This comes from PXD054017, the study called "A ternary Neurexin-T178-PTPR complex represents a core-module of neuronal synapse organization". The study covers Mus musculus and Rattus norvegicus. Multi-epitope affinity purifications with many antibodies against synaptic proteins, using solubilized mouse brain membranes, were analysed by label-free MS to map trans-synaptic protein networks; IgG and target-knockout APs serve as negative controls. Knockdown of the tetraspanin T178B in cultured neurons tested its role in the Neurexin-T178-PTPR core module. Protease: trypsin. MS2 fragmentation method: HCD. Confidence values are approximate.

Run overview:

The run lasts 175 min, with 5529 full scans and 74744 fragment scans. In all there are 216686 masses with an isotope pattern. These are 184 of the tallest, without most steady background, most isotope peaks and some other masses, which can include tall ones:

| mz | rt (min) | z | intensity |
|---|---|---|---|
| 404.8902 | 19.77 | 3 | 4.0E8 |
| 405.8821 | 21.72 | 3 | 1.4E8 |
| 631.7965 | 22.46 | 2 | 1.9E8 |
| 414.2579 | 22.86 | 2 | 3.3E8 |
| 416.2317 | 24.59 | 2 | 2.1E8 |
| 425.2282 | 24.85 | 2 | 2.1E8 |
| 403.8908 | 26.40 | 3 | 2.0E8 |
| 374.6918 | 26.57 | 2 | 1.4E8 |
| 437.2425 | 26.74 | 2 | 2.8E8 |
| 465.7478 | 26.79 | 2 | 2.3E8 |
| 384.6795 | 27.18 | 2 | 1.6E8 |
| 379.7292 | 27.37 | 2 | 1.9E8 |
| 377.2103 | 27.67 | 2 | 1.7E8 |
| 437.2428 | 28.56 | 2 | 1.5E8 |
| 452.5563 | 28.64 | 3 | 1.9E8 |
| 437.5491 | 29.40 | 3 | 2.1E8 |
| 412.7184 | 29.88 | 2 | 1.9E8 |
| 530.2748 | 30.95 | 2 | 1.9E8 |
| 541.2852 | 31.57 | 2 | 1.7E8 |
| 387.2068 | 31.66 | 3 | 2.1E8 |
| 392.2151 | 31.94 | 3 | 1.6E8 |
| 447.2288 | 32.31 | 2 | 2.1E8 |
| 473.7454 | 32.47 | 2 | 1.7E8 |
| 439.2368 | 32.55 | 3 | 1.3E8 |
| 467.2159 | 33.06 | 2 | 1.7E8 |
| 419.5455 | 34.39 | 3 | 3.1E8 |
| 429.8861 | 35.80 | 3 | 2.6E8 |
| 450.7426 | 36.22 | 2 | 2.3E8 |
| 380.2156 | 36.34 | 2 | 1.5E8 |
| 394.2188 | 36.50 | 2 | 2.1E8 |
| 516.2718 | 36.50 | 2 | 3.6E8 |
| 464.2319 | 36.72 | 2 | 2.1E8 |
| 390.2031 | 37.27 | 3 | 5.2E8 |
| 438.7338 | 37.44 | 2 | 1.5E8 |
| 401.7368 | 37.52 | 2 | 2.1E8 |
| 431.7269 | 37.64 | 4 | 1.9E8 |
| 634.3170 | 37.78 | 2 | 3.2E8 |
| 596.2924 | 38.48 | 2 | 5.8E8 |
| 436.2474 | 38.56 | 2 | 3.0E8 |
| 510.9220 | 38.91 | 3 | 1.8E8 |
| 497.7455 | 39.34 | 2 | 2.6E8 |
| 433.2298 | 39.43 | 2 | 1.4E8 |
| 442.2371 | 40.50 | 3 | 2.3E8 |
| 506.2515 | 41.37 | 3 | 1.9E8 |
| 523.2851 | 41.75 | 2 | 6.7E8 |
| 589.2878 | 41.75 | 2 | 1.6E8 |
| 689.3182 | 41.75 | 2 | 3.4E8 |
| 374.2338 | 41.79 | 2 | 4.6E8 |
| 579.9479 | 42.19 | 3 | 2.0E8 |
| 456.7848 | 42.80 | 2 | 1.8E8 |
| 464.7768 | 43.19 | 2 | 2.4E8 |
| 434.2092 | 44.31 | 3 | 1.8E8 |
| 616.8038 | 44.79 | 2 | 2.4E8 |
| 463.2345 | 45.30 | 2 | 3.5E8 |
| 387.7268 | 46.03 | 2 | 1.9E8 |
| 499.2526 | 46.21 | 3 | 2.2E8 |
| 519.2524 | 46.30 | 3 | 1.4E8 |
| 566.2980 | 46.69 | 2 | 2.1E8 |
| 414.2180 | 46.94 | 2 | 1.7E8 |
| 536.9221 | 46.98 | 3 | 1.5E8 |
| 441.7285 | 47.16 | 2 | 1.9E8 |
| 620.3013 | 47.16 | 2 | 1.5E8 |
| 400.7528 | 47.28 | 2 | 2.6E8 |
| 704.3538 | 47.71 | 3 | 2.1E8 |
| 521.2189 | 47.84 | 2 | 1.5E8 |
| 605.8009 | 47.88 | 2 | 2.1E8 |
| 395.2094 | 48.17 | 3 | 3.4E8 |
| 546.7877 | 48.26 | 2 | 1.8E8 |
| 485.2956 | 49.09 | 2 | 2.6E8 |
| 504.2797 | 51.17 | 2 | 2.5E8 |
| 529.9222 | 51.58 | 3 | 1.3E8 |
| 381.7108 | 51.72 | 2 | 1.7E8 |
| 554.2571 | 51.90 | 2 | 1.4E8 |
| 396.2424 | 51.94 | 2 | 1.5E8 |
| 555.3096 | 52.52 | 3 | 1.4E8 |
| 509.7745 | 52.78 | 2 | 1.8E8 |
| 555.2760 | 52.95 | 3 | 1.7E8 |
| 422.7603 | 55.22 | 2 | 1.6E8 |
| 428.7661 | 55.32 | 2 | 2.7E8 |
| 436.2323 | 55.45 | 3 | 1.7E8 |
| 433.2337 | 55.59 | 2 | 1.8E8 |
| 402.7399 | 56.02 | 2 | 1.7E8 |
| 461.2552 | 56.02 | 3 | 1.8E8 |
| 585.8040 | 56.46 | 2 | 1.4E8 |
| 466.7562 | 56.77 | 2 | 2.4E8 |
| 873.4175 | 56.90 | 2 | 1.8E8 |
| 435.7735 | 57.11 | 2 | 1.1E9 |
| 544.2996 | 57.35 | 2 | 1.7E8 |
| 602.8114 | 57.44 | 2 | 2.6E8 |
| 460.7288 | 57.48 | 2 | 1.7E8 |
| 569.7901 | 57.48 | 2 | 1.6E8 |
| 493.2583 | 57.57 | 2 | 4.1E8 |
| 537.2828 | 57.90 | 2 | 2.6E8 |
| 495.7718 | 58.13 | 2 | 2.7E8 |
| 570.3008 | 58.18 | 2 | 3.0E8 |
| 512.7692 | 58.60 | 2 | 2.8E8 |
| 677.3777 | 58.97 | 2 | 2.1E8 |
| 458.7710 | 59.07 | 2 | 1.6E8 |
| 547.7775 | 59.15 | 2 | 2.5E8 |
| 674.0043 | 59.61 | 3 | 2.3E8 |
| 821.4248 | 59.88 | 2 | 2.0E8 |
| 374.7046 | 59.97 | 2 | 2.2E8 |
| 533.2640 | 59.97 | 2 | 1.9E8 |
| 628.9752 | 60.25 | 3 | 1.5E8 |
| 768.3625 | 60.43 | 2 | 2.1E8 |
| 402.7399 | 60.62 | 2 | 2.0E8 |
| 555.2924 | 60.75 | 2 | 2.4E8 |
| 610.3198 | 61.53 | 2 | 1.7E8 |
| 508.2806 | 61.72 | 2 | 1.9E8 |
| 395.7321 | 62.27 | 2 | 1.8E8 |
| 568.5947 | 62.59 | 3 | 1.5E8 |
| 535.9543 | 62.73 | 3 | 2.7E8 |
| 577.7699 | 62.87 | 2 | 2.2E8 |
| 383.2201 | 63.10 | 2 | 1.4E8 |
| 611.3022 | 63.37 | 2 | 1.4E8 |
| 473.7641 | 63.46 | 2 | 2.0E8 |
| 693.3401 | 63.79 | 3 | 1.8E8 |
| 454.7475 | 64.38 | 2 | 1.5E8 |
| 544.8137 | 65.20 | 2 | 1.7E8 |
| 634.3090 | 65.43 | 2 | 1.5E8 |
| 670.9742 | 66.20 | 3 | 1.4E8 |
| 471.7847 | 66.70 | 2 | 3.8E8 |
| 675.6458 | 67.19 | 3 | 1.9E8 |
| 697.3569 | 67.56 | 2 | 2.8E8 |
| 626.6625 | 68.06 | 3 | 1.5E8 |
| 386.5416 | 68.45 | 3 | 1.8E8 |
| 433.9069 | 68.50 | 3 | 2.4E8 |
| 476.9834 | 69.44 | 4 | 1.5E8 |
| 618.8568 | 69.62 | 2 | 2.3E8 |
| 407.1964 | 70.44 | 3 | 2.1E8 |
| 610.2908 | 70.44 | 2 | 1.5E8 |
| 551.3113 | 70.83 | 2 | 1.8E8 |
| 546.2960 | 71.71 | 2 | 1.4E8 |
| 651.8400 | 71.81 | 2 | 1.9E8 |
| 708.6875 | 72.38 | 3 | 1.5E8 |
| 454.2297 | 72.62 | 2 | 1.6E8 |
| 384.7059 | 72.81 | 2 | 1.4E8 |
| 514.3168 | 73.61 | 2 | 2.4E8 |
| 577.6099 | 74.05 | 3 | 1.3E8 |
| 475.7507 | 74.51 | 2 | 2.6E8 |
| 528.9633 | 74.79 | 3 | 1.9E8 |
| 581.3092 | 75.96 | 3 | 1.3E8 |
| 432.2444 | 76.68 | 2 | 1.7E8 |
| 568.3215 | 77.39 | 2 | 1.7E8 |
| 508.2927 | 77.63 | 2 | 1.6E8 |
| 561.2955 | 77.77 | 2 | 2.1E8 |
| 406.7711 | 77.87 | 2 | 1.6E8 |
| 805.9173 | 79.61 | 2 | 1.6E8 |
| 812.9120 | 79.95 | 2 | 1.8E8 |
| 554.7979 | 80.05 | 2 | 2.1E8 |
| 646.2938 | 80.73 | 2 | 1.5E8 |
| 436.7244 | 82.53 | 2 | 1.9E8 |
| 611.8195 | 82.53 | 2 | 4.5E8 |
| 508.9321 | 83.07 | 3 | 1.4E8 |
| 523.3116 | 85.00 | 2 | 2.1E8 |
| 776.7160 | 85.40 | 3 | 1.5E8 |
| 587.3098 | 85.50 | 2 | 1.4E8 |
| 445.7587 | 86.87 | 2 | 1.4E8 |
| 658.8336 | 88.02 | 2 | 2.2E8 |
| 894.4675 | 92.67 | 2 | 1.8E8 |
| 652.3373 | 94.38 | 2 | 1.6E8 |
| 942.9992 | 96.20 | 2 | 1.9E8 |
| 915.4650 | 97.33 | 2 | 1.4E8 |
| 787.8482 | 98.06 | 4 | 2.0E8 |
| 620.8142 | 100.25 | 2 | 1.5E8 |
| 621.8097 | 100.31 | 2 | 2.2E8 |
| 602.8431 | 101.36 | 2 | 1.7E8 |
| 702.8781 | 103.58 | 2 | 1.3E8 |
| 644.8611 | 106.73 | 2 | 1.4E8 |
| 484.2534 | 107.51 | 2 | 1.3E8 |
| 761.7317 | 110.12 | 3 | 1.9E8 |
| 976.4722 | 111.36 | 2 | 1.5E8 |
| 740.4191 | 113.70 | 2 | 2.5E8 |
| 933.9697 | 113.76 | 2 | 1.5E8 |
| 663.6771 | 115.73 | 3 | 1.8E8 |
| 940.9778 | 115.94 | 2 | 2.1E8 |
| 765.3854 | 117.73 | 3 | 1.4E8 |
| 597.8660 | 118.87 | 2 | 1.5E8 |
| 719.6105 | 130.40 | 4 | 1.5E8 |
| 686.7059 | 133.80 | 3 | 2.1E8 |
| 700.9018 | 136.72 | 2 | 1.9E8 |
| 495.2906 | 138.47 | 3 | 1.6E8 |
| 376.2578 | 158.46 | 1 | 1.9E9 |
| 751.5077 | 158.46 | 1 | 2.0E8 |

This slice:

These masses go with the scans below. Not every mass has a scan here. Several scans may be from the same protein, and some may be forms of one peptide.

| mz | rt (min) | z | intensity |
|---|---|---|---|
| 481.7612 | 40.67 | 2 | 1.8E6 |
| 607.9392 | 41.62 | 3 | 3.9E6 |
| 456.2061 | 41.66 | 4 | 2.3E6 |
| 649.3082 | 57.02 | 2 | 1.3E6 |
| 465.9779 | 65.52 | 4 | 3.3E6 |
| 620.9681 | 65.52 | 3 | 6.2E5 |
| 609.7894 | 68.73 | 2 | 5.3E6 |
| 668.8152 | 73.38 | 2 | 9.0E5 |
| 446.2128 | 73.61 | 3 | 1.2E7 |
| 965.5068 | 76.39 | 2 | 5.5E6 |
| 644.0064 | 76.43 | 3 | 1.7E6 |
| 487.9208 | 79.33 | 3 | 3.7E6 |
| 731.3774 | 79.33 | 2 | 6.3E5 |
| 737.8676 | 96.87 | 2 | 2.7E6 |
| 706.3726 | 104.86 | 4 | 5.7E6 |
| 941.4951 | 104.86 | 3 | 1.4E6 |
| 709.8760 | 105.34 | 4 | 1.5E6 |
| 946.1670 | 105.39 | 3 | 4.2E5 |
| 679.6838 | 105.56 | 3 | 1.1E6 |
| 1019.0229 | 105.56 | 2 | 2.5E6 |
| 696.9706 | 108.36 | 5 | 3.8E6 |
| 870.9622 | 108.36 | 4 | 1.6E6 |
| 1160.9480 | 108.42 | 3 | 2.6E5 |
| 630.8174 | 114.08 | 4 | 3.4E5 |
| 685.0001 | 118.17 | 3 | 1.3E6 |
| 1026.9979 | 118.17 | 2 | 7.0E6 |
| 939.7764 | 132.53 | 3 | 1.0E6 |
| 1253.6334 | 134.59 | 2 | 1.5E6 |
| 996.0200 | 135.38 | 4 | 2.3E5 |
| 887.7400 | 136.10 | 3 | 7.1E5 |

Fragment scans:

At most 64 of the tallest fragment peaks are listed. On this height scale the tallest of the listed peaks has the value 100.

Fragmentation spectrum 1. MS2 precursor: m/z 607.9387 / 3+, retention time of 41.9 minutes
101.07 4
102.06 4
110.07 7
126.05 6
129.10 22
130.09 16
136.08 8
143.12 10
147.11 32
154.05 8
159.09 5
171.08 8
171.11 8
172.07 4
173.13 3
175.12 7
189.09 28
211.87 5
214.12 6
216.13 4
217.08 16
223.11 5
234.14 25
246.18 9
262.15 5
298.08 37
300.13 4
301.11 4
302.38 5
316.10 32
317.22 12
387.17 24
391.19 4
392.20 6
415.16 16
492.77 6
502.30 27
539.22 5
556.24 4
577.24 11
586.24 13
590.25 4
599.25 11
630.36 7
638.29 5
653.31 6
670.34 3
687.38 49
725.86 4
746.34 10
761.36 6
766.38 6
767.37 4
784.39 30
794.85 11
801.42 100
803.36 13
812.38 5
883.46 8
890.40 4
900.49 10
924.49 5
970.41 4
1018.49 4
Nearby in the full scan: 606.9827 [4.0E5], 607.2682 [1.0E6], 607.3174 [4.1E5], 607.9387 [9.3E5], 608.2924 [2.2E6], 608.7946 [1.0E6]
Match: SENGETWKEHQFDSK
Estimated confidence: 0.99
Peak annotations: y1 at 147.11, y2 at 234.14, y6 at 761.36, y7 at 890.40, y8 at 1018.49, y10++ at 653.31, y12++ at 746.34, y13++ at 803.36, b2 at 217.08, y1-H2O at 129.10, y1-NH3 at 130.09, y2-H2O at 216.13, a2 at 189.09, int ENG at 301.11, immonium Q at 101.07, immonium E at 102.06, immonium H at 110.07, immonium W at 159.09

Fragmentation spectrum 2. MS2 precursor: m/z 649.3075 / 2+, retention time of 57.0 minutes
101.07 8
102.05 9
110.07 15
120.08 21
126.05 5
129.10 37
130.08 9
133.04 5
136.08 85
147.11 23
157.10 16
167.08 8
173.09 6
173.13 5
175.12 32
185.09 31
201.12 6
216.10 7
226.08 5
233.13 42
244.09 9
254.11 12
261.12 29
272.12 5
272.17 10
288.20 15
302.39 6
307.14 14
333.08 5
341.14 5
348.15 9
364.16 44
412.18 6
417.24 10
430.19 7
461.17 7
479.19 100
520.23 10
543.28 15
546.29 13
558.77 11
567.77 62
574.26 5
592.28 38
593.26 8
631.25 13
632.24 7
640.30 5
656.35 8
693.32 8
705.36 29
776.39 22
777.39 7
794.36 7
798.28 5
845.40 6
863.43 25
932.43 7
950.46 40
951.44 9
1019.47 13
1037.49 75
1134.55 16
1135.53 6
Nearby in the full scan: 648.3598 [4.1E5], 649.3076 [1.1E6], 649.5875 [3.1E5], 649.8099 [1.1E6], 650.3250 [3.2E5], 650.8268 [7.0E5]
Match: YPSSSALIN(deam)GC(cam)K
Estimated confidence: 0.99
Peak annotations: y1 at 147.11, y2 at 307.14, y3 at 364.16, y4 at 479.19, y5 at 592.28, y6 at 705.36, y7 at 776.39, y8 at 863.43, y9 at 950.46, y10 at 1037.49, y11 at 1134.55, y11++ at 567.77, b2 at 261.12, b3 at 348.15, b6 at 593.26, y1-H2O at 129.10, y1-NH3 at 130.08, y4-H2O at 461.17, y11-H2O++ at 558.77, a2 at 233.13, precursor-H2O++ at 640.30, int PS-CO at 157.10, int PS-H2O at 167.08, int PS at 185.09, int PSS-H2O at 254.11, int PSS at 272.12, int N(deam)GC(cam) at 333.08, int PSSSA at 430.19, int PSSSAL at 543.28, immonium C(cam) at 133.04, immonium Y at 136.08, y7 13C at 777.39

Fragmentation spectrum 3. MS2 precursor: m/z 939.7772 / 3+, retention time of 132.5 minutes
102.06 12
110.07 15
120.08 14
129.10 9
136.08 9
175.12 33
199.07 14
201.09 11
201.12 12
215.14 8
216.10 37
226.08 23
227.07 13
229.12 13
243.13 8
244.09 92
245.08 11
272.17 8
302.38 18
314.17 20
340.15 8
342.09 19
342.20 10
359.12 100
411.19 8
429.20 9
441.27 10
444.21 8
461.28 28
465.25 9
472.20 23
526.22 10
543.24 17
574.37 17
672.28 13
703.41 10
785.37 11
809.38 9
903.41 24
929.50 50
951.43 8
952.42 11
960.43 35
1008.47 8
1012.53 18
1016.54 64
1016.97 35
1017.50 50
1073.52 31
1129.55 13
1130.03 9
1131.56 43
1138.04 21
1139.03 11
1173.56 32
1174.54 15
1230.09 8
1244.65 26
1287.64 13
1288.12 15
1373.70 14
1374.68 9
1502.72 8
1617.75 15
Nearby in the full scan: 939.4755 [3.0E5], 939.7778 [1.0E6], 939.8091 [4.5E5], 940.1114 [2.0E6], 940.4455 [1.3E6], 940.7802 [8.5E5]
Match: NEDLAELLNGMDEELDSPEELGTKR
Estimated confidence: 0.99
Peak annotations: y1 at 175.12, y4 at 461.28, y5 at 574.37, y6 at 703.41, y8 at 929.50, y8++ at 465.25, y9 at 1016.54, y10 at 1131.56, y11 at 1244.65, y12 at 1373.70, y13 at 1502.72, y14 at 1617.75, y14++ at 809.38, y16++ at 903.41, y17++ at 960.43, y18++ at 1016.97, y19++ at 1073.52, y20++ at 1138.04, y21++ at 1173.56, y22++ at 1230.09, b2 at 244.09, b3 at 359.12, b4 at 472.20, b5 at 543.24, b6 at 672.28, b7 at 785.37, y17-H2O++ at 951.43, y18-NH3++ at 1008.47, b2-H2O at 226.08, b2-NH3 at 227.07, b3-NH3 at 342.09, b5-NH3 at 526.22, a2 at 216.10, a4 at 444.21, int AE at 201.09, int DL-CO at 201.12, int EL-CO at 215.14, int DL at 229.12, int EL at 243.13, int ED at 245.08, int LAE at 314.17, int EDLA at 429.20, immonium E at 102.06, y12 13C at 1374.68

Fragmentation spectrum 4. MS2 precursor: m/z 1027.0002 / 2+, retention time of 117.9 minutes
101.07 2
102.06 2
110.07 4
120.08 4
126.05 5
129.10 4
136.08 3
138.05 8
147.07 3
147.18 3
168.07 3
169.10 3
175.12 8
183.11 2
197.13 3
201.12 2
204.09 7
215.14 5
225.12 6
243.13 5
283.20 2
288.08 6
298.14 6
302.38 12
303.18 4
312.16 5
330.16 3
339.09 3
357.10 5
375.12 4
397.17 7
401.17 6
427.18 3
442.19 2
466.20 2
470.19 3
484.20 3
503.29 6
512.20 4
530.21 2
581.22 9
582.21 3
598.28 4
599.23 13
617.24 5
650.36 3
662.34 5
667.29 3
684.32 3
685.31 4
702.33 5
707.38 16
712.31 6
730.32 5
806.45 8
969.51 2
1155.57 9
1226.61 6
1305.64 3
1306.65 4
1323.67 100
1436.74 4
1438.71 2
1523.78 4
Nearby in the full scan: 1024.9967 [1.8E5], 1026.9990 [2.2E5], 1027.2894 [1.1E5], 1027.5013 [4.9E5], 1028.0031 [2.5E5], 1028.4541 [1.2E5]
Match: ELGDDSLPAEGYVGFSLGAR
Estimated confidence: 0.99
Peak annotations: y1 at 175.12, y3 at 303.18, y5 at 503.29, y6 at 650.36, y7 at 707.38, y8 at 806.45, y9 at 969.51, y11 at 1155.57, y12 at 1226.61, y13 at 1323.67, y13++ at 662.34, y14 at 1436.74, y15 at 1523.78, b2 at 243.13, b5 at 530.21, b6 at 617.24, b7 at 730.32, y13-H2O at 1305.64, y13-NH3 at 1306.65, b2-H2O at 225.12, b4-H2O at 397.17, b5-H2O at 512.20, b6-H2O at 599.23, b7-H2O at 712.31, a1 at 102.06, a2 at 215.14, a7 at 702.33, int PA at 169.10, int SL-H2O at 183.11, int SL at 201.12, int GDD at 288.08, int PAE at 298.14, int GDDS at 375.12, int LGDD at 401.17, immonium F at 120.08, immonium Y at 136.08

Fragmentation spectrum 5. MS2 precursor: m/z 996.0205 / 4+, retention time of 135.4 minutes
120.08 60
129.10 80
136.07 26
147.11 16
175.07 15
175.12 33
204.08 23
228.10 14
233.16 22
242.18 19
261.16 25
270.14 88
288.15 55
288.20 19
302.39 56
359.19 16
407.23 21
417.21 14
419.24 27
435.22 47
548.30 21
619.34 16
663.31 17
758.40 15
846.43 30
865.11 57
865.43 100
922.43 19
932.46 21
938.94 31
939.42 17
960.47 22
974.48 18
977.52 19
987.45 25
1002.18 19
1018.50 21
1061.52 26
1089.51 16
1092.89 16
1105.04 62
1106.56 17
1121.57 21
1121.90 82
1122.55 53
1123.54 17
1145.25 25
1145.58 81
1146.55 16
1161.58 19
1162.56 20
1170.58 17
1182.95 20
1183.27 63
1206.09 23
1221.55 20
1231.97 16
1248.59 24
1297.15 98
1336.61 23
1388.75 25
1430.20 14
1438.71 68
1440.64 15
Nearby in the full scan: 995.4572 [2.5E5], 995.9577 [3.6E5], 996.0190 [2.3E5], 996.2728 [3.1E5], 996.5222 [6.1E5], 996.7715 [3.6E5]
Match: SSLFLASSALKPSVPSSLSSSQEILKDVAEMKEDLMR
Estimated confidence: 0.99
Peak annotations: y1 at 175.12, y3 at 419.24, y5 at 663.31, y7 at 922.43, y9 at 1122.55, y10 at 1221.55, y11 at 1336.61, y16++ at 974.48, y18++ at 1061.52, y19++ at 1105.04, y20++ at 1161.58, y22++ at 1248.59, y23++ at 1297.15, y23+++ at 865.11, y26++ at 1438.71, y27+++ at 1002.18, y31+++ at 1121.57, y32+++ at 1145.25, y33+++ at 1182.95, y34+++ at 1231.97, b2 at 175.07, b3 at 288.15, b4 at 435.22, b5 at 548.30, b6 at 619.34, b10 at 977.52, b14 at 1388.75, y26-NH3++ at 1430.20, b3-H2O at 270.14, b4-H2O at 417.21, b9-H2O at 846.43, a4 at 407.23, int LF-CO at 233.16, int LK at 242.18, int LF at 261.16, int LASS at 359.19, immonium F at 120.08, y23+++ 13C at 865.43, y9 13C at 1123.54, y32+++ 13C at 1145.58, y33+++ 13C at 1183.27

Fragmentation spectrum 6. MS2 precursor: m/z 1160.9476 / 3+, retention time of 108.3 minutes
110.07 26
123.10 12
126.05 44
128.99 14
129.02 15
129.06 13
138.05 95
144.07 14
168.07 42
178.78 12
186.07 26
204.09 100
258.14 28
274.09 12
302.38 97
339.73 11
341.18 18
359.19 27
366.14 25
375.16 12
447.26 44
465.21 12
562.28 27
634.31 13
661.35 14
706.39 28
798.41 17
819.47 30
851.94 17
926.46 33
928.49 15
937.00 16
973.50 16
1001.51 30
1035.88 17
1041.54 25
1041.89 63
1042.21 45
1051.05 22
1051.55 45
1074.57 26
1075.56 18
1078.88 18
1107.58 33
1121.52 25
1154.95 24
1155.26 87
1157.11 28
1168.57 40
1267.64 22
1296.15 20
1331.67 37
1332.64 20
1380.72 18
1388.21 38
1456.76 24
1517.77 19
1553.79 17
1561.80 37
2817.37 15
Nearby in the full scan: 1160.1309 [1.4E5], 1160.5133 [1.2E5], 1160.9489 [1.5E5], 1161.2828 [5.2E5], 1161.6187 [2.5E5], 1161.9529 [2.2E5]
Match: SGLTPLHLAAQEDRVNVAEVLVNQGAHVDAQTK
Estimated confidence: 0.99
Peak annotations: y4 at 447.26, y5 at 562.28, y6 at 661.35, y7 at 798.41, y9 at 926.46, y11 at 1168.57, y12 at 1267.64, y12++ at 634.31, y13 at 1380.72, y20++ at 1074.57, y24++ at 1296.15, y25++ at 1331.67, y26++ at 1388.21, y27++ at 1456.76, y29++ at 1561.80, b3 at 258.14, b4 at 359.19, b7 at 706.39, b8 at 819.47, b16++ at 851.94, b18++ at 937.00, b19++ at 1001.51, b20++ at 1051.05, b21++ at 1107.58, b22++ at 1157.11, b29++ at 1517.77, b4-H2O at 341.18, b18-NH3++ at 928.49, precursor-H2O+++ at 1154.95, precursor-NH3+++ at 1155.26, int GA at 129.06, immonium H at 110.07, b20++ 13C at 1051.55

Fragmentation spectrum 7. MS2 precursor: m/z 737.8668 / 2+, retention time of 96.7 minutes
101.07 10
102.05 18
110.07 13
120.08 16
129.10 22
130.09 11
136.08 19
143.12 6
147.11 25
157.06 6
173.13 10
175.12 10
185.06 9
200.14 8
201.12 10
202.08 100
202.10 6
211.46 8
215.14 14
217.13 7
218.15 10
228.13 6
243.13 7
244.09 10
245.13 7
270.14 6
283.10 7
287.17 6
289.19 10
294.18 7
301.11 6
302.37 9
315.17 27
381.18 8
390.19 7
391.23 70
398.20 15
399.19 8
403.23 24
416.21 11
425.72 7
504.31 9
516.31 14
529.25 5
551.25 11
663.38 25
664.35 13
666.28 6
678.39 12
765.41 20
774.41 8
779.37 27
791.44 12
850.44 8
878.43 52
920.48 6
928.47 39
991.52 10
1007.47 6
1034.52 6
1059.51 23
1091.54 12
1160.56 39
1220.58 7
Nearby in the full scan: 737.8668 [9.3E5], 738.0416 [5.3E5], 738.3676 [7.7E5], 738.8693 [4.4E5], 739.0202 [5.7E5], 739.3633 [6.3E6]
Match: SNITMYSSSLPFK
Estimated confidence: 0.99
Peak annotations: y1 at 147.11, y2 at 294.18, y3 at 391.23, y4 at 504.31, y7 at 765.41, y8 at 928.47, y9 at 1059.51, y10 at 1160.56, b2 at 202.08, b3 at 315.17, b4 at 416.21, y1-H2O at 129.10, y1-NH3 at 130.09, b2-NH3 at 185.06, b4-H2O at 398.20, b4-NH3 at 399.19, b5-H2O at 529.25, a3 at 287.17, int SL-CO at 173.13, int NI-CO at 200.14, int SL at 201.12, int IT at 215.14, int PF-CO at 217.13, int NI at 228.13, int PF at 245.13, immonium F at 120.08, immonium Y at 136.08

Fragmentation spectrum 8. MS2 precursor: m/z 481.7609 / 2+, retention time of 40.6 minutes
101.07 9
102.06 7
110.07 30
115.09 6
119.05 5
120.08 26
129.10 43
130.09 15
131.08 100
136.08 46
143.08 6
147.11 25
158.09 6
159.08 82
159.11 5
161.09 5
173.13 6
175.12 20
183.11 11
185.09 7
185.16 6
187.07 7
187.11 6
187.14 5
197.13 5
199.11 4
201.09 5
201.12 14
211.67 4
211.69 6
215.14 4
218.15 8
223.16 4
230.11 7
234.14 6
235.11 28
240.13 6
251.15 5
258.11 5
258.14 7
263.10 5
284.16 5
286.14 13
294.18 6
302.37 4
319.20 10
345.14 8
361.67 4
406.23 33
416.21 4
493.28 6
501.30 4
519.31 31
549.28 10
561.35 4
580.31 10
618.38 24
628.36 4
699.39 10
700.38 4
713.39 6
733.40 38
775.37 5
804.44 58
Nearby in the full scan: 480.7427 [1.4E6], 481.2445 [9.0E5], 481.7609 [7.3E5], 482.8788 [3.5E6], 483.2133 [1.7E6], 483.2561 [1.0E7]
Match: SAADVISTAK
Estimated confidence: 0.99
Peak annotations: y1 at 147.11, y2 at 218.15, y3 at 319.20, y4 at 406.23, y5 at 519.31, y6 at 618.38, y7 at 733.40, y8 at 804.44, b2 at 159.08, b3 at 230.11, b4 at 345.14, y1-H2O at 129.10, y1-NH3 at 130.09, y2-NH3 at 201.12, y5-H2O at 501.30, a2 at 131.08, int AA-CO at 115.09, int AA at 143.08, int AD at 187.07, int AAD at 258.11, int ADV at 286.14

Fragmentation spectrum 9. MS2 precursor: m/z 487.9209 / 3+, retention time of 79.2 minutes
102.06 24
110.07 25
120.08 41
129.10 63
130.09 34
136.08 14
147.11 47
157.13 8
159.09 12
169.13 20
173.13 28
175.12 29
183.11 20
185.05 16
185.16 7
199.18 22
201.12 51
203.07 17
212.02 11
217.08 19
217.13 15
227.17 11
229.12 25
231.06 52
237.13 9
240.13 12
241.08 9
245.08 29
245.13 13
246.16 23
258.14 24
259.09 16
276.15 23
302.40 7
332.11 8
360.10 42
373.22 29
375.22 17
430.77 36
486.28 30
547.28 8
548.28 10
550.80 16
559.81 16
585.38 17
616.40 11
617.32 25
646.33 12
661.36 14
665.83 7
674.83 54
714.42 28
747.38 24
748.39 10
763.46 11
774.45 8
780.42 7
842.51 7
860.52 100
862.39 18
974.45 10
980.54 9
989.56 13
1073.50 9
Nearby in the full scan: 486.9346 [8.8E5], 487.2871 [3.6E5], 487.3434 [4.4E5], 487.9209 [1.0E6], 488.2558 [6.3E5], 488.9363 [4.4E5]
Match: IDDEEPFKIVEK
Estimated confidence: 0.99
Peak annotations: y1 at 147.11, y2 at 276.15, y3 at 375.22, y5 at 616.40, y7 at 860.52, y7++ at 430.77, y8 at 989.56, y9++ at 559.81, y10++ at 617.32, y11++ at 674.83, b2 at 229.12, b8 at 974.45, y1-H2O at 129.10, y1-NH3 at 130.09, y2-H2O at 258.14, y7-H2O at 842.51, y8-H2O++ at 486.28, y9-H2O++ at 550.80, y11-H2O++ at 665.83, a2 at 201.12, int DD-CO at 203.07, int DE-CO at 217.08, int PF-CO at 217.13, int DD at 231.06, int EE-H2O at 241.08, int DE at 245.08, int PF at 245.13, int EE at 259.09, int DDE at 360.10, int PFK at 373.22, int PFKIV at 585.38, int PFKIVE at 714.42, immonium E at 102.06, immonium F at 120.08

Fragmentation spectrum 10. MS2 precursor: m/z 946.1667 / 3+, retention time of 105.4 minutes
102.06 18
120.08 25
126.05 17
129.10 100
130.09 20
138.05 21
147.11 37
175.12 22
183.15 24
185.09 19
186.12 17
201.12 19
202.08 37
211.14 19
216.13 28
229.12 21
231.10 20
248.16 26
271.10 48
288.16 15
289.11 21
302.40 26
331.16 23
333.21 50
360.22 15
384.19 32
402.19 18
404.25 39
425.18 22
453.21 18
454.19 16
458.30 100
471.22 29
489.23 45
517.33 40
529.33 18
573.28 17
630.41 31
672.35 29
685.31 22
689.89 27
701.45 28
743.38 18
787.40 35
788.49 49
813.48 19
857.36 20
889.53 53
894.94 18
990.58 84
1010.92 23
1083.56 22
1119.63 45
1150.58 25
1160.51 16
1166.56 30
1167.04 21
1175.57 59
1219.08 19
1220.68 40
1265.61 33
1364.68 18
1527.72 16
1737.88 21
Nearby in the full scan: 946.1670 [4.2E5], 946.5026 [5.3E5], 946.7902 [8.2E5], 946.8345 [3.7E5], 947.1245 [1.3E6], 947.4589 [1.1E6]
Match: SKDIEVLEGKPIYVDC(pam)YGNLAPLTK
Estimated confidence: 0.75
Other candidates: other, probability 0.25
Peak annotations: y1 at 147.11, y2 at 248.16, y4 at 458.30, y5 at 529.33, y8 at 813.48, y10 at 1150.58, y11 at 1265.61, y12 at 1364.68, y13 at 1527.72, y15 at 1737.88, b2 at 216.13, b3 at 331.16, b5 at 573.28, b6 at 672.35, y1-H2O at 129.10, y1-NH3 at 130.09, immonium E at 102.06

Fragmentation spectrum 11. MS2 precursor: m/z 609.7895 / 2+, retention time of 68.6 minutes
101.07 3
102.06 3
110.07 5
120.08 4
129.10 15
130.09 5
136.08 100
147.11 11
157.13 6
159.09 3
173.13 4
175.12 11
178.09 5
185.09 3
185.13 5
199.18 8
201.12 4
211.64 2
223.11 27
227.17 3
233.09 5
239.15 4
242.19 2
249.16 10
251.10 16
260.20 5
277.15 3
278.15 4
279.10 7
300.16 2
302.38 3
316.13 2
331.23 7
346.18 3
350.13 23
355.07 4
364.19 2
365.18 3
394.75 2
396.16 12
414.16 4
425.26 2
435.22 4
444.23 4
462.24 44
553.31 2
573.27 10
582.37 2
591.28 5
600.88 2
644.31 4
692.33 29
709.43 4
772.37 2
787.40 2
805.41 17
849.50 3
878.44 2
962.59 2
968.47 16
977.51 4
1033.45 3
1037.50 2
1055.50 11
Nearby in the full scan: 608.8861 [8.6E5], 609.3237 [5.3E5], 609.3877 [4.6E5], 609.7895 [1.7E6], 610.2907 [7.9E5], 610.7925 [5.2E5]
Match: YSYLTEPSMK
Estimated confidence: 0.99
Peak annotations: y1 at 147.11, y2 at 278.15, y3 at 365.18, y4 at 462.24, y5 at 591.28, y6 at 692.33, y7 at 805.41, y8 at 968.47, y9 at 1055.50, b2 at 251.10, b3 at 414.16, y1-H2O at 129.10, y1-NH3 at 130.09, y4-H2O at 444.23, y5-H2O at 573.27, y7-H2O at 787.40, y9-H2O at 1037.50, b2-H2O at 233.09, b3-H2O at 396.16, a2 at 223.11, int PS at 185.09, int YL-CO at 249.16, int YL at 277.15, int PSM at 316.13, int SYL-H2O at 346.18, int SYL at 364.19, immonium E at 102.06, immonium Y at 136.08

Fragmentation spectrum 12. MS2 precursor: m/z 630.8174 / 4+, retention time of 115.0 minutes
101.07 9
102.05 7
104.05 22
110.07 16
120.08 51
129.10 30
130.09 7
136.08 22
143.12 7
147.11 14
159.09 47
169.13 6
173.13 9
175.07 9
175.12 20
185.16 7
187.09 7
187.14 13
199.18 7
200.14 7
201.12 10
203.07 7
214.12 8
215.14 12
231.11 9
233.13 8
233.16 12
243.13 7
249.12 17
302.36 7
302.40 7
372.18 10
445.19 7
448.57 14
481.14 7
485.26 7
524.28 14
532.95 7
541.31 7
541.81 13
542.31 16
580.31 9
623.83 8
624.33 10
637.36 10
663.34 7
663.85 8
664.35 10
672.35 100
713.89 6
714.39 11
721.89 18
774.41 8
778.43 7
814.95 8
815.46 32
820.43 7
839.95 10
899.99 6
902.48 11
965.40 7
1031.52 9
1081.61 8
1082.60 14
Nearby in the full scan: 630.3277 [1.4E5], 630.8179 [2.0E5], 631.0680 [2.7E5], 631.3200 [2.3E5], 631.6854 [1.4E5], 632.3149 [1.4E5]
Match: DSMM(ox)IEELLVPSKEQHLTFTR
Estimated confidence: 0.60
Other candidates: DSM(ox)MIEELLVPSKEQHLTFTR, probability 0.40
The peaks do not settle the modification site.
Peak annotations, assuming the first: y1 at 175.12, y4 at 524.28, y5 at 637.36, y7 at 902.48, y8 at 1031.52, y9++ at 580.31, y10++ at 623.83, y11++ at 672.35, y11+++ at 448.57, y12++ at 721.89, y13++ at 778.43, b2 at 203.07, b4 at 481.14, b8 at 965.40, y11-NH3++ at 663.85, a2 at 175.07, int LT-CO at 187.14, int LT at 215.14, int TF-H2O at 231.11, int IE at 243.13, int TF at 249.12, int IEE at 372.18, int IEEL at 485.26, immonium Q at 101.07, immonium E at 102.05, immonium M at 104.05, immonium H at 110.07, immonium F at 120.08, y10++ 13C at 624.33, y11-NH3++ 13C at 664.35

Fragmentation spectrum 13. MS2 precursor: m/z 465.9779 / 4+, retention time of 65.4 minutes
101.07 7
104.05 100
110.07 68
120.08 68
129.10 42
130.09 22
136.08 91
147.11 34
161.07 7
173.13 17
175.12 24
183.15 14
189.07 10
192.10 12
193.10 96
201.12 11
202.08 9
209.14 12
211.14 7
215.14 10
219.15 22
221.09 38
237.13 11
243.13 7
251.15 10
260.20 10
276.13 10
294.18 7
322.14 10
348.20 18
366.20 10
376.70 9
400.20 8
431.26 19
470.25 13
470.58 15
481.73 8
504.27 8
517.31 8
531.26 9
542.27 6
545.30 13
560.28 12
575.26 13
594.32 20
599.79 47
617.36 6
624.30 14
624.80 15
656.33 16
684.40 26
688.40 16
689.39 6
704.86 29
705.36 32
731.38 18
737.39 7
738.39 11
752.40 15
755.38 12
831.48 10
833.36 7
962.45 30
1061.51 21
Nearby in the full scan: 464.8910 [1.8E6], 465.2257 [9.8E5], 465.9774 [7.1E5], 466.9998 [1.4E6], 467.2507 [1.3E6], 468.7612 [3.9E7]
Match: MGYTPLHVGC(pam)HYGNIK
Estimated confidence: 0.75
Other candidates: other, probability 0.25
Peak annotations: y1 at 147.11, y2 at 260.20, y4 at 431.26, y5 at 594.32, y6 at 731.38, y6++ at 366.20, y8 at 962.45, y8++ at 481.73, y9 at 1061.51, y9++ at 531.26, y10++ at 599.79, y10+++ at 400.20, y11++ at 656.33, y12++ at 704.86, y13++ at 755.38, b2 at 189.07, y1-H2O at 129.10, y1-NH3 at 130.09, a2 at 161.07, int PL-CO at 183.15, int GY-CO at 193.10, int PL at 211.14, int GY at 221.09, int LH at 251.15, int GYT at 322.14, int PLH at 348.20, immonium M at 104.05, immonium H at 110.07, immonium Y at 136.08, y12++ 13C at 705.36

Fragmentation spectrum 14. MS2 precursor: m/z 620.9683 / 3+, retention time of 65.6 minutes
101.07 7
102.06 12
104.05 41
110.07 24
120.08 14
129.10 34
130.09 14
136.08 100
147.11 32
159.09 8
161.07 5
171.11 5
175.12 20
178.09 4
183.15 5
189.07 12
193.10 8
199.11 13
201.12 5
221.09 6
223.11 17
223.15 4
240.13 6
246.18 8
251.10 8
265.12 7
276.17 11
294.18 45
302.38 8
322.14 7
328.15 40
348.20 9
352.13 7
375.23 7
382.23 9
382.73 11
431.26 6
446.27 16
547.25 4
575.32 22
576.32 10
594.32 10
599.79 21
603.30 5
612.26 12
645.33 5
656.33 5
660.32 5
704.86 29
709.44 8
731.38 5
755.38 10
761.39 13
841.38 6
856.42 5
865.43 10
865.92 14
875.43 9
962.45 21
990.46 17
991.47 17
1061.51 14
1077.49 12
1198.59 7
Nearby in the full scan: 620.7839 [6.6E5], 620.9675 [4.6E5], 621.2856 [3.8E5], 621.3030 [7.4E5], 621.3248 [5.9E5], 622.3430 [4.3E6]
Match: MGYTPLHVGC(pam)HYGNIK
Estimated confidence: 0.75
Other candidates: other, probability 0.25
Peak annotations: y1 at 147.11, y4 at 431.26, y5 at 594.32, y6 at 731.38, y8 at 962.45, y9 at 1061.51, y10 at 1198.59, y10++ at 599.79, y11++ at 656.33, y12++ at 704.86, y13++ at 755.38, y15++ at 865.43, b2 at 189.07, b3 at 352.13, y1-H2O at 129.10, y1-NH3 at 130.09, y15-H2O++ at 856.42, a2 at 161.07, int TP-CO at 171.11, int GY-CO at 193.10, int TP at 199.11, int GY at 221.09, int YT at 265.12, int GYT at 322.14, int PLH at 348.20, immonium M at 104.05, immonium H at 110.07, immonium Y at 136.08, y15++ 13C at 865.92

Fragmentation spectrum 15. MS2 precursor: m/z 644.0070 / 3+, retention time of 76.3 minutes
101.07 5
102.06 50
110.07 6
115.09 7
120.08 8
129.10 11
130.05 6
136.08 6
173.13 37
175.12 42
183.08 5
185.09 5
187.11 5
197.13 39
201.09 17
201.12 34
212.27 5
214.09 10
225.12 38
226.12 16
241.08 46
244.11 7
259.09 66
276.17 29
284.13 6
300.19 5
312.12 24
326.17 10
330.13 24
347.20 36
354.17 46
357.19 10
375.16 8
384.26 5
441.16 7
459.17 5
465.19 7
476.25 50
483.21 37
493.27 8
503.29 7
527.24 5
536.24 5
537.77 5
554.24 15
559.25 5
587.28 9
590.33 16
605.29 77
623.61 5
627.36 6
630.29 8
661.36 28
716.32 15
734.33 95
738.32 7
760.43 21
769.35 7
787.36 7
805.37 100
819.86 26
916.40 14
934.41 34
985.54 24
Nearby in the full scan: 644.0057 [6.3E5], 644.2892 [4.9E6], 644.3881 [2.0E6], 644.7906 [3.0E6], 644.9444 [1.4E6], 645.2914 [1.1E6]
Match: TVVSPSPYNPQVASGTLGR
Estimated confidence: 0.90
Peak annotations: y1 at 175.12, y5 at 503.29, y6 at 590.33, y7 at 661.36, y8 at 760.43, y10 at 985.54, y10++ at 493.27, b2 at 201.12, b3 at 300.19, a2 at 173.13, immonium Q at 101.07, immonium Y at 136.08

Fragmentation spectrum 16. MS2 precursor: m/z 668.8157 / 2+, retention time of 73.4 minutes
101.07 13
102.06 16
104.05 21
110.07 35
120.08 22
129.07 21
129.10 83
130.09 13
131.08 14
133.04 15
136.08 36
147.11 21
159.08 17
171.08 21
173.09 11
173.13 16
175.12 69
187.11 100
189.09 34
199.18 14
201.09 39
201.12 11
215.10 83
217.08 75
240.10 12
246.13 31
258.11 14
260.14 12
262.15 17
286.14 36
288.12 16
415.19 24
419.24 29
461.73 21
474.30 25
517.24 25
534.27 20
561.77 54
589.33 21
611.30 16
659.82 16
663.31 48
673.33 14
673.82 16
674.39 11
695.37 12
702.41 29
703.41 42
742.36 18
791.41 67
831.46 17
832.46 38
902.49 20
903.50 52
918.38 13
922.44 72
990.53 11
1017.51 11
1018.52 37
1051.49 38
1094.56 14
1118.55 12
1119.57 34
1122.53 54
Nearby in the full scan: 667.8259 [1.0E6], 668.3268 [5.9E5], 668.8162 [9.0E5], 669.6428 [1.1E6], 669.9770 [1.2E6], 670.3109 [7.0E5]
Compared with scan 5, this peptide measures about 2644.44 Da lighter. The peaks in common include that scan's y1, y3, y5, y7 and y9.
Match: DVAEMKEDLMR
Estimated confidence: 0.99
Peak annotations: y1 at 175.12, y3 at 419.24, y4 at 534.27, y5 at 663.31, y6 at 791.41, y7 at 922.44, y7++ at 461.73, y8 at 1051.49, y9 at 1122.53, y9++ at 561.77, y10++ at 611.30, b2 at 215.10, b3 at 286.14, b4 at 415.19, b8 at 918.38, y4-NH3 at 517.24, a2 at 187.11, precursor-H2O++ at 659.82, int AE-CO at 173.09, int AE at 201.09, int MK at 260.14, immonium E at 102.06, immonium M at 104.05
Further peaks fit a co-eluting peptide: TDTDAELDLVSR [z=2] - b2 at 217.08, y2 at 262.15, y4 at 474.30, y5 at 589.33, y6 at 702.41, y7 at 831.46, y8 at 902.49, y9 at 1017.51, y10 at 1118.55

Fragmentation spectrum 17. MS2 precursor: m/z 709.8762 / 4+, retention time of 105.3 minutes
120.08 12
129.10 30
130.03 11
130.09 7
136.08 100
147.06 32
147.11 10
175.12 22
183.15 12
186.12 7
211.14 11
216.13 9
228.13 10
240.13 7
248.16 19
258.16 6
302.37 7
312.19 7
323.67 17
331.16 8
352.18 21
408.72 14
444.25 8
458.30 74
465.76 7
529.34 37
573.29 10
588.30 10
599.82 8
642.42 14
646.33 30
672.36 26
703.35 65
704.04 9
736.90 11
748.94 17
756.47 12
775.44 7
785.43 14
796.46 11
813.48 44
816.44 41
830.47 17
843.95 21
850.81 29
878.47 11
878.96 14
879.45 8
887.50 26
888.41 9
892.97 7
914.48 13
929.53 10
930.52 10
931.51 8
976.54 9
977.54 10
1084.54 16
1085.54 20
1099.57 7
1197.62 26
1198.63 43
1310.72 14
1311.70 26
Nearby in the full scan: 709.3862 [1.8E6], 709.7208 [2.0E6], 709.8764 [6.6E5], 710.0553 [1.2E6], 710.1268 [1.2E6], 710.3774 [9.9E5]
Match: unassigned

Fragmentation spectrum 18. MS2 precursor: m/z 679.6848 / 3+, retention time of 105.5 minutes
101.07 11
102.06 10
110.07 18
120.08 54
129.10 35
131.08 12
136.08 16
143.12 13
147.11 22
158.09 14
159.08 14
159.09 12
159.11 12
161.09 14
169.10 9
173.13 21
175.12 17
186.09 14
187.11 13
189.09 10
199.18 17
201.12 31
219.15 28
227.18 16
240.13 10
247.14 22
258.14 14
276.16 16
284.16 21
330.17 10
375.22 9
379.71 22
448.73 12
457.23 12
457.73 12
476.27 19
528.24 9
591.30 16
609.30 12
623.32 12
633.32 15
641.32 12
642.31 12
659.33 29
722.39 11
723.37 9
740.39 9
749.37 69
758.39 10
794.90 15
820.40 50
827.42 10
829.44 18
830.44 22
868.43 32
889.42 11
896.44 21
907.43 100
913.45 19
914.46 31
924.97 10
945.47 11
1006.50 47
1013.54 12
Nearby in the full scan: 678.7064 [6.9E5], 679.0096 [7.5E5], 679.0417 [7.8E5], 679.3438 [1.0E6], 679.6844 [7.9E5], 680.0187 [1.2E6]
Match: ISTATNAVSSVVSAASDTVEK
Estimated confidence: 0.99
Peak annotations: y1 at 147.11, y2 at 276.16, y3 at 375.22, y4 at 476.27, y5 at 591.30, y7 at 749.37, y8 at 820.40, y9 at 907.43, y10 at 1006.50, y18++ at 868.43, b2 at 201.12, b7 at 659.33, y1-H2O at 129.10, y2-H2O at 258.14, y9-H2O at 889.42, b3-H2O at 284.16, b7-H2O at 641.32, b7-NH3 at 642.31, b8-H2O at 740.39, b9-H2O at 827.42, b10-H2O at 914.46, a2 at 173.13, int SA-CO at 131.08, int NA-CO at 158.09, int SA at 159.08, int VS-CO at 159.11, int ST-CO at 161.09, int VS-H2O at 169.10, int NA at 186.09, int VS at 187.11, int ST at 189.09, int TVE at 330.17, immonium E at 102.06

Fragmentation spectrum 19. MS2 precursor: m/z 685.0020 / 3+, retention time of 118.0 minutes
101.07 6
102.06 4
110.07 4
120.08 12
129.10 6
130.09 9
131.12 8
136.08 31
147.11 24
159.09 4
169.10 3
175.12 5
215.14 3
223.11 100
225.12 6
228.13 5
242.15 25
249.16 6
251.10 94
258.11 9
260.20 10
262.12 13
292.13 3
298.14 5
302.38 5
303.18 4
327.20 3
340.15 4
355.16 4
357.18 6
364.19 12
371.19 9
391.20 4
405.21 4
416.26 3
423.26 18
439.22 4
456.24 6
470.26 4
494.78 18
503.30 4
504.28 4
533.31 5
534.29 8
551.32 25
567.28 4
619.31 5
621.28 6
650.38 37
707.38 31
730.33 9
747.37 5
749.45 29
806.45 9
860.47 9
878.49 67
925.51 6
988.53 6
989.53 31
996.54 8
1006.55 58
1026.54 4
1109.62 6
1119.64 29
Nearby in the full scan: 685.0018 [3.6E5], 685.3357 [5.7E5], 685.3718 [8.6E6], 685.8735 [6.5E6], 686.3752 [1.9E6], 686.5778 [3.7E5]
Same neutral mass as scan 4, in a different charge state and at about the same time. Recurring here: that scan's b7, y1, y3, y5, y7 and y8.
Match: ELGDDSLPAEGYVGFSLGAR
Estimated confidence: 0.90
Peak annotations: y1 at 175.12, y3 at 303.18, y4 at 416.26, y5 at 503.30, y7 at 707.38, y8 at 806.45, y10 at 1026.54, b7 at 730.33, b2-H2O at 225.12, a1 at 102.06, a2 at 215.14, immonium F at 120.08, immonium Y at 136.08
Further peaks fit a co-eluting peptide: SYIQEVVQYIK [z=2] - y1 at 147.11, b2 at 251.10, y2 at 260.20, b3 at 364.19, y3 at 423.26, y4 at 551.32, b5 at 621.28, y5 at 650.38, y6 at 749.45, y7 at 878.49, y8 at 1006.55, y9 at 1119.64

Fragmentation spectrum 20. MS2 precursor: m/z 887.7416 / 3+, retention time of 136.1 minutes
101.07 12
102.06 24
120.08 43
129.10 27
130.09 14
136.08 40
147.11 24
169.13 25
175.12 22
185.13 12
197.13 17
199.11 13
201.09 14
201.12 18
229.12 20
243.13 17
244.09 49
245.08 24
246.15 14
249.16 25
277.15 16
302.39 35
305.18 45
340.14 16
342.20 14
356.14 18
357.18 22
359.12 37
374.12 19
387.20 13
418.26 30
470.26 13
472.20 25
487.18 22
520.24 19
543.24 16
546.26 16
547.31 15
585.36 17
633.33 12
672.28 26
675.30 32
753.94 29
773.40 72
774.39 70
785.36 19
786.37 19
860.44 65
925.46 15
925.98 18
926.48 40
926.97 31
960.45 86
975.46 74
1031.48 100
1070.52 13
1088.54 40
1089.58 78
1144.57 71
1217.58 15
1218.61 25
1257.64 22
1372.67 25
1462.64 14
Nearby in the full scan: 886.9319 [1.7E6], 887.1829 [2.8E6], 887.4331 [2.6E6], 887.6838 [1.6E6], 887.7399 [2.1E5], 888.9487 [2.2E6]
Relative to scan 3, the neutral mass is about 156.11 Da lighter. Recurring here: that scan's b2, b3, b4, b5, b6 and b7. Moved by the same mass, divided by the ion's charge: scan 3's y4 to 305.18 (y3 here), y5 to 418.26 (y4 here), y6 to 547.31 (y5 here), y8 to 773.40 (y7 here), y8++ to 387.20 (y7++ here).
Match: NEDLAELLNGMDEELDSPEELGTK
Estimated confidence: 0.99
Peak annotations: y1 at 147.11, y3 at 305.18, y4 at 418.26, y5 at 547.31, y7 at 773.40, y7++ at 387.20, y8 at 860.44, y9 at 975.46, y10 at 1088.54, y11 at 1217.58, b2 at 244.09, b3 at 359.12, b4 at 472.20, b5 at 543.24, b6 at 672.28, b7 at 785.36, y1-H2O at 129.10, y1-NH3 at 130.09, y4-NH3++ at 201.12, y10-H2O at 1070.52, int PEE at 356.14, int DEE at 374.12, int ELLN at 470.26, immonium E at 102.06, b7 13C at 786.37

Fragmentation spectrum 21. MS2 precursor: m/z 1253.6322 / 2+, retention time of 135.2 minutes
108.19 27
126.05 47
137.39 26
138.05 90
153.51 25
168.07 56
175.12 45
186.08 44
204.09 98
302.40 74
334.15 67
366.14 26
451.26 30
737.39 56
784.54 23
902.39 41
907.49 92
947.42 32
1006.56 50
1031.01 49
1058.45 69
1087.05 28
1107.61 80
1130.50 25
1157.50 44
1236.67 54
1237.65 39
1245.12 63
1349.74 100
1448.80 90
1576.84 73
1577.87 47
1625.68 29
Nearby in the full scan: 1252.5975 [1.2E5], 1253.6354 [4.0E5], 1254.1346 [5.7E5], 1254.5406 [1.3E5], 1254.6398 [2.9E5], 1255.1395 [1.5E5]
Match: FWLADC(cam)HQVLETVGLASQLYR
Estimated confidence: 0.99
Peak annotations: y1 at 175.12, y3 at 451.26, y6 at 737.39, y8 at 907.49, y9 at 1006.56, y10 at 1107.61, y11 at 1236.67, y12 at 1349.74, y13 at 1448.80, y19++ at 1087.05, b2 at 334.15, b8 at 1058.45, b9 at 1157.50, precursor-NH3++ at 1245.12, y11 13C at 1237.65

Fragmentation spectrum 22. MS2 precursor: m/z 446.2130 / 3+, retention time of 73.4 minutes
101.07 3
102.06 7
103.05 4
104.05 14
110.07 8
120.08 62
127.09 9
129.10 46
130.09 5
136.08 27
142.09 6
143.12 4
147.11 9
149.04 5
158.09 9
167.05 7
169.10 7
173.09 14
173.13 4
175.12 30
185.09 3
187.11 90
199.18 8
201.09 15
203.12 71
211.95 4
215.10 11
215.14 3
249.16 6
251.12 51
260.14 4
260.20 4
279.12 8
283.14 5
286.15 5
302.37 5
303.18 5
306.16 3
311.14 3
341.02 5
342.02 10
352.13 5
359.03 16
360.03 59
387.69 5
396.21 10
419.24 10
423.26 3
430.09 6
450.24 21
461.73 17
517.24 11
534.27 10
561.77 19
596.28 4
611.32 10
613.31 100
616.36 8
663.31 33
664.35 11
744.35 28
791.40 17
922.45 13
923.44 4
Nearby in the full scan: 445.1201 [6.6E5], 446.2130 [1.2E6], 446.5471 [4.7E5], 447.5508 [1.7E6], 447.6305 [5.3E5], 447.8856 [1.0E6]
The same neutral mass as scan 16, at another charge and at about the same time. The peaks in common include that scan's y1, y3, y4, y5, y6, y7, y7++ and y9++.
Match: DVAEMKEDLMR
Estimated confidence: 0.99
Peak annotations: y1 at 175.12, y2 at 306.16, y3 at 419.24, y4 at 534.27, y5 at 663.31, y6 at 791.40, y6++ at 396.21, y7 at 922.45, y7++ at 461.73, y9++ at 561.77, b2 at 215.10, y1-NH3 at 158.09, y4-NH3 at 517.24, y6-NH3++ at 387.69, a2 at 187.11, immonium E at 102.06, immonium M at 104.05, y7 13C at 923.44

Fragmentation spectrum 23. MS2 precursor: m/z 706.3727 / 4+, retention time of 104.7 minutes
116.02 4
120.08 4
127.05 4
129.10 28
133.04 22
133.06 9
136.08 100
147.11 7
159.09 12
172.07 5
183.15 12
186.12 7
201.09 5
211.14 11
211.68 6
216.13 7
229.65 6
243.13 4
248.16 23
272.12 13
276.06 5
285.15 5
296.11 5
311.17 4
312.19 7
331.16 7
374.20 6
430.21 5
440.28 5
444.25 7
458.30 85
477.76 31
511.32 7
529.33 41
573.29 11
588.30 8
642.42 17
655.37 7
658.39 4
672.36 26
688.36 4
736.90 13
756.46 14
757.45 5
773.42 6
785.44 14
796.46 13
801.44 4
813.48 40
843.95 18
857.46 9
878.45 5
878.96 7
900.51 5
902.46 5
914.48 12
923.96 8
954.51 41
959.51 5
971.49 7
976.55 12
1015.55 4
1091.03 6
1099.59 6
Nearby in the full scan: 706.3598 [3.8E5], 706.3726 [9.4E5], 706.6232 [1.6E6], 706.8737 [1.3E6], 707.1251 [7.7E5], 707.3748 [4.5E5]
Match: SKDIEVLEGKPIYVDC(cam)YGNLAPLTK
Estimated confidence: 0.99
Peak annotations: y1 at 147.11, y2 at 248.16, y4 at 458.30, y4++ at 229.65, y5 at 529.33, y6 at 642.42, y7 at 756.46, y8 at 813.48, y9 at 976.55, b2 at 216.13, b3 at 331.16, b4 at 444.25, b5 at 573.29, b6 at 672.36, b7 at 785.44, b8 at 914.48, b9 at 971.49, b10 at 1099.59, b12++ at 655.37, b13++ at 736.90, b15++ at 843.95, b16++ at 923.96, b19++ at 1091.03, y1-H2O at 129.10, y4-H2O at 440.28, y5-H2O at 511.32, y8-NH3 at 796.46, y9-NH3 at 959.51, a7 at 757.45, int GN at 172.07, int PI-CO at 183.15, int GK at 186.12, int PI at 211.14, int IE at 243.13, int DC(cam) at 276.06, int GNL at 285.15, int PLT at 312.19, int PIY at 374.20, int PIYVD at 588.30, immonium C(cam) at 133.04, immonium Y at 136.08

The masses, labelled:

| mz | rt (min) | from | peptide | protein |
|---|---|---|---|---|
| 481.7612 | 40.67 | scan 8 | SAADVISTAK | Ank3 |
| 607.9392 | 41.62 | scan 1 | SENGETWKEHQFDSK | Ank3 |
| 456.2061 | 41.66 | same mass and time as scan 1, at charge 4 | SENGETWKEHQFDSK | Ank3 |
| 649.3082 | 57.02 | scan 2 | YPSSSALIN(deam)GC(cam)K | Ank3 |
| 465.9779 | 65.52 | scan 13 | MGYTPLHVGC(pam)HYGNIK (uncertain) | Ank3, if the peptide is right |
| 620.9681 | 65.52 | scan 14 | MGYTPLHVGC(pam)HYGNIK (uncertain) | Ank3, if the peptide is right |
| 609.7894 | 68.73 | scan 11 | YSYLTEPSMK | Ank3 |
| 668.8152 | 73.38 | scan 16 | DVAEMKEDLMR | Ank3 |
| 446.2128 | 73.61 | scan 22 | DVAEMKEDLMR | Ank3 |
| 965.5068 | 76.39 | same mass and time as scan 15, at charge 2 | TVVSPSPYNPQVASGTLGR | Ank3 |
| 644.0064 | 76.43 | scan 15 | TVVSPSPYNPQVASGTLGR | Ank3 |
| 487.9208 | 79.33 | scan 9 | IDDEEPFKIVEK | Ank3 |
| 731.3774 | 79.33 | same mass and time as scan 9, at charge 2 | IDDEEPFKIVEK | Ank3 |
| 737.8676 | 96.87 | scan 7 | SNITMYSSSLPFK | Ank3 |
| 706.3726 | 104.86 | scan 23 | SKDIEVLEGKPIYVDC(cam)YGNLAPLTK | Ank3 |
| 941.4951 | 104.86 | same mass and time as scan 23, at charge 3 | SKDIEVLEGKPIYVDC(cam)YGNLAPLTK | Ank3 |
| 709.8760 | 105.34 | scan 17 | unknown | - |
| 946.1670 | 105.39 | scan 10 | SKDIEVLEGKPIYVDC(pam)YGNLAPLTK (uncertain) | Ank3, if the peptide is right |
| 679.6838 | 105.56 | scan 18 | ISTATNAVSSVVSAASDTVEK | Ank3 |
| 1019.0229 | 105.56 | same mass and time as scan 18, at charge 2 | ISTATNAVSSVVSAASDTVEK | Ank3 |
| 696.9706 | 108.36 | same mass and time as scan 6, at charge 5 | SGLTPLHLAAQEDRVNVAEVLVNQGAHVDAQTK | Ank3 |
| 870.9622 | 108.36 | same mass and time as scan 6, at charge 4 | SGLTPLHLAAQEDRVNVAEVLVNQGAHVDAQTK | Ank3 |
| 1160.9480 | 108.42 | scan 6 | SGLTPLHLAAQEDRVNVAEVLVNQGAHVDAQTK | Ank3 |
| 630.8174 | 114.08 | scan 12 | DSMM(ox)IEELLVPSKEQHLTFTR (site uncertain) | Ank3 |
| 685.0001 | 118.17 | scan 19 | ELGDDSLPAEGYVGFSLGAR | Ank3 |
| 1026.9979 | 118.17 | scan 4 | ELGDDSLPAEGYVGFSLGAR | Ank3 |
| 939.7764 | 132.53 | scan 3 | NEDLAELLNGMDEELDSPEELGTKR | Ank3 |
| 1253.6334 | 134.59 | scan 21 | FWLADC(cam)HQVLETVGLASQLYR | Ank3 |
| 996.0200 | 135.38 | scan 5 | SSLFLASSALKPSVPSSLSSSQEILKDVAEMKEDLMR | Ank3 |
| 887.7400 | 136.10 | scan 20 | NEDLAELLNGMDEELDSPEELGTK | Ank3 |

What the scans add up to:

- Scans 1, 2, 3, 4, 5, 6, 7, 8, 9, 11, 12, 15, 16, 18, 19, 20, 21, 22 and 23: 17 peptides of 480-kDa ankyrinG (Ank3, W6PPR4). These scans cover residues 696-728, 891-910, 933-953, 1082-1121, 1283-1303, 1354-1378, 1468-1477, 1582-1600, 1648-1660, 1683-1692, 1724-1735, 1744-1764, 1877-1913 and 1938-1949 of its 4332 residues. Scans 10, 13 and 14 may belong here too.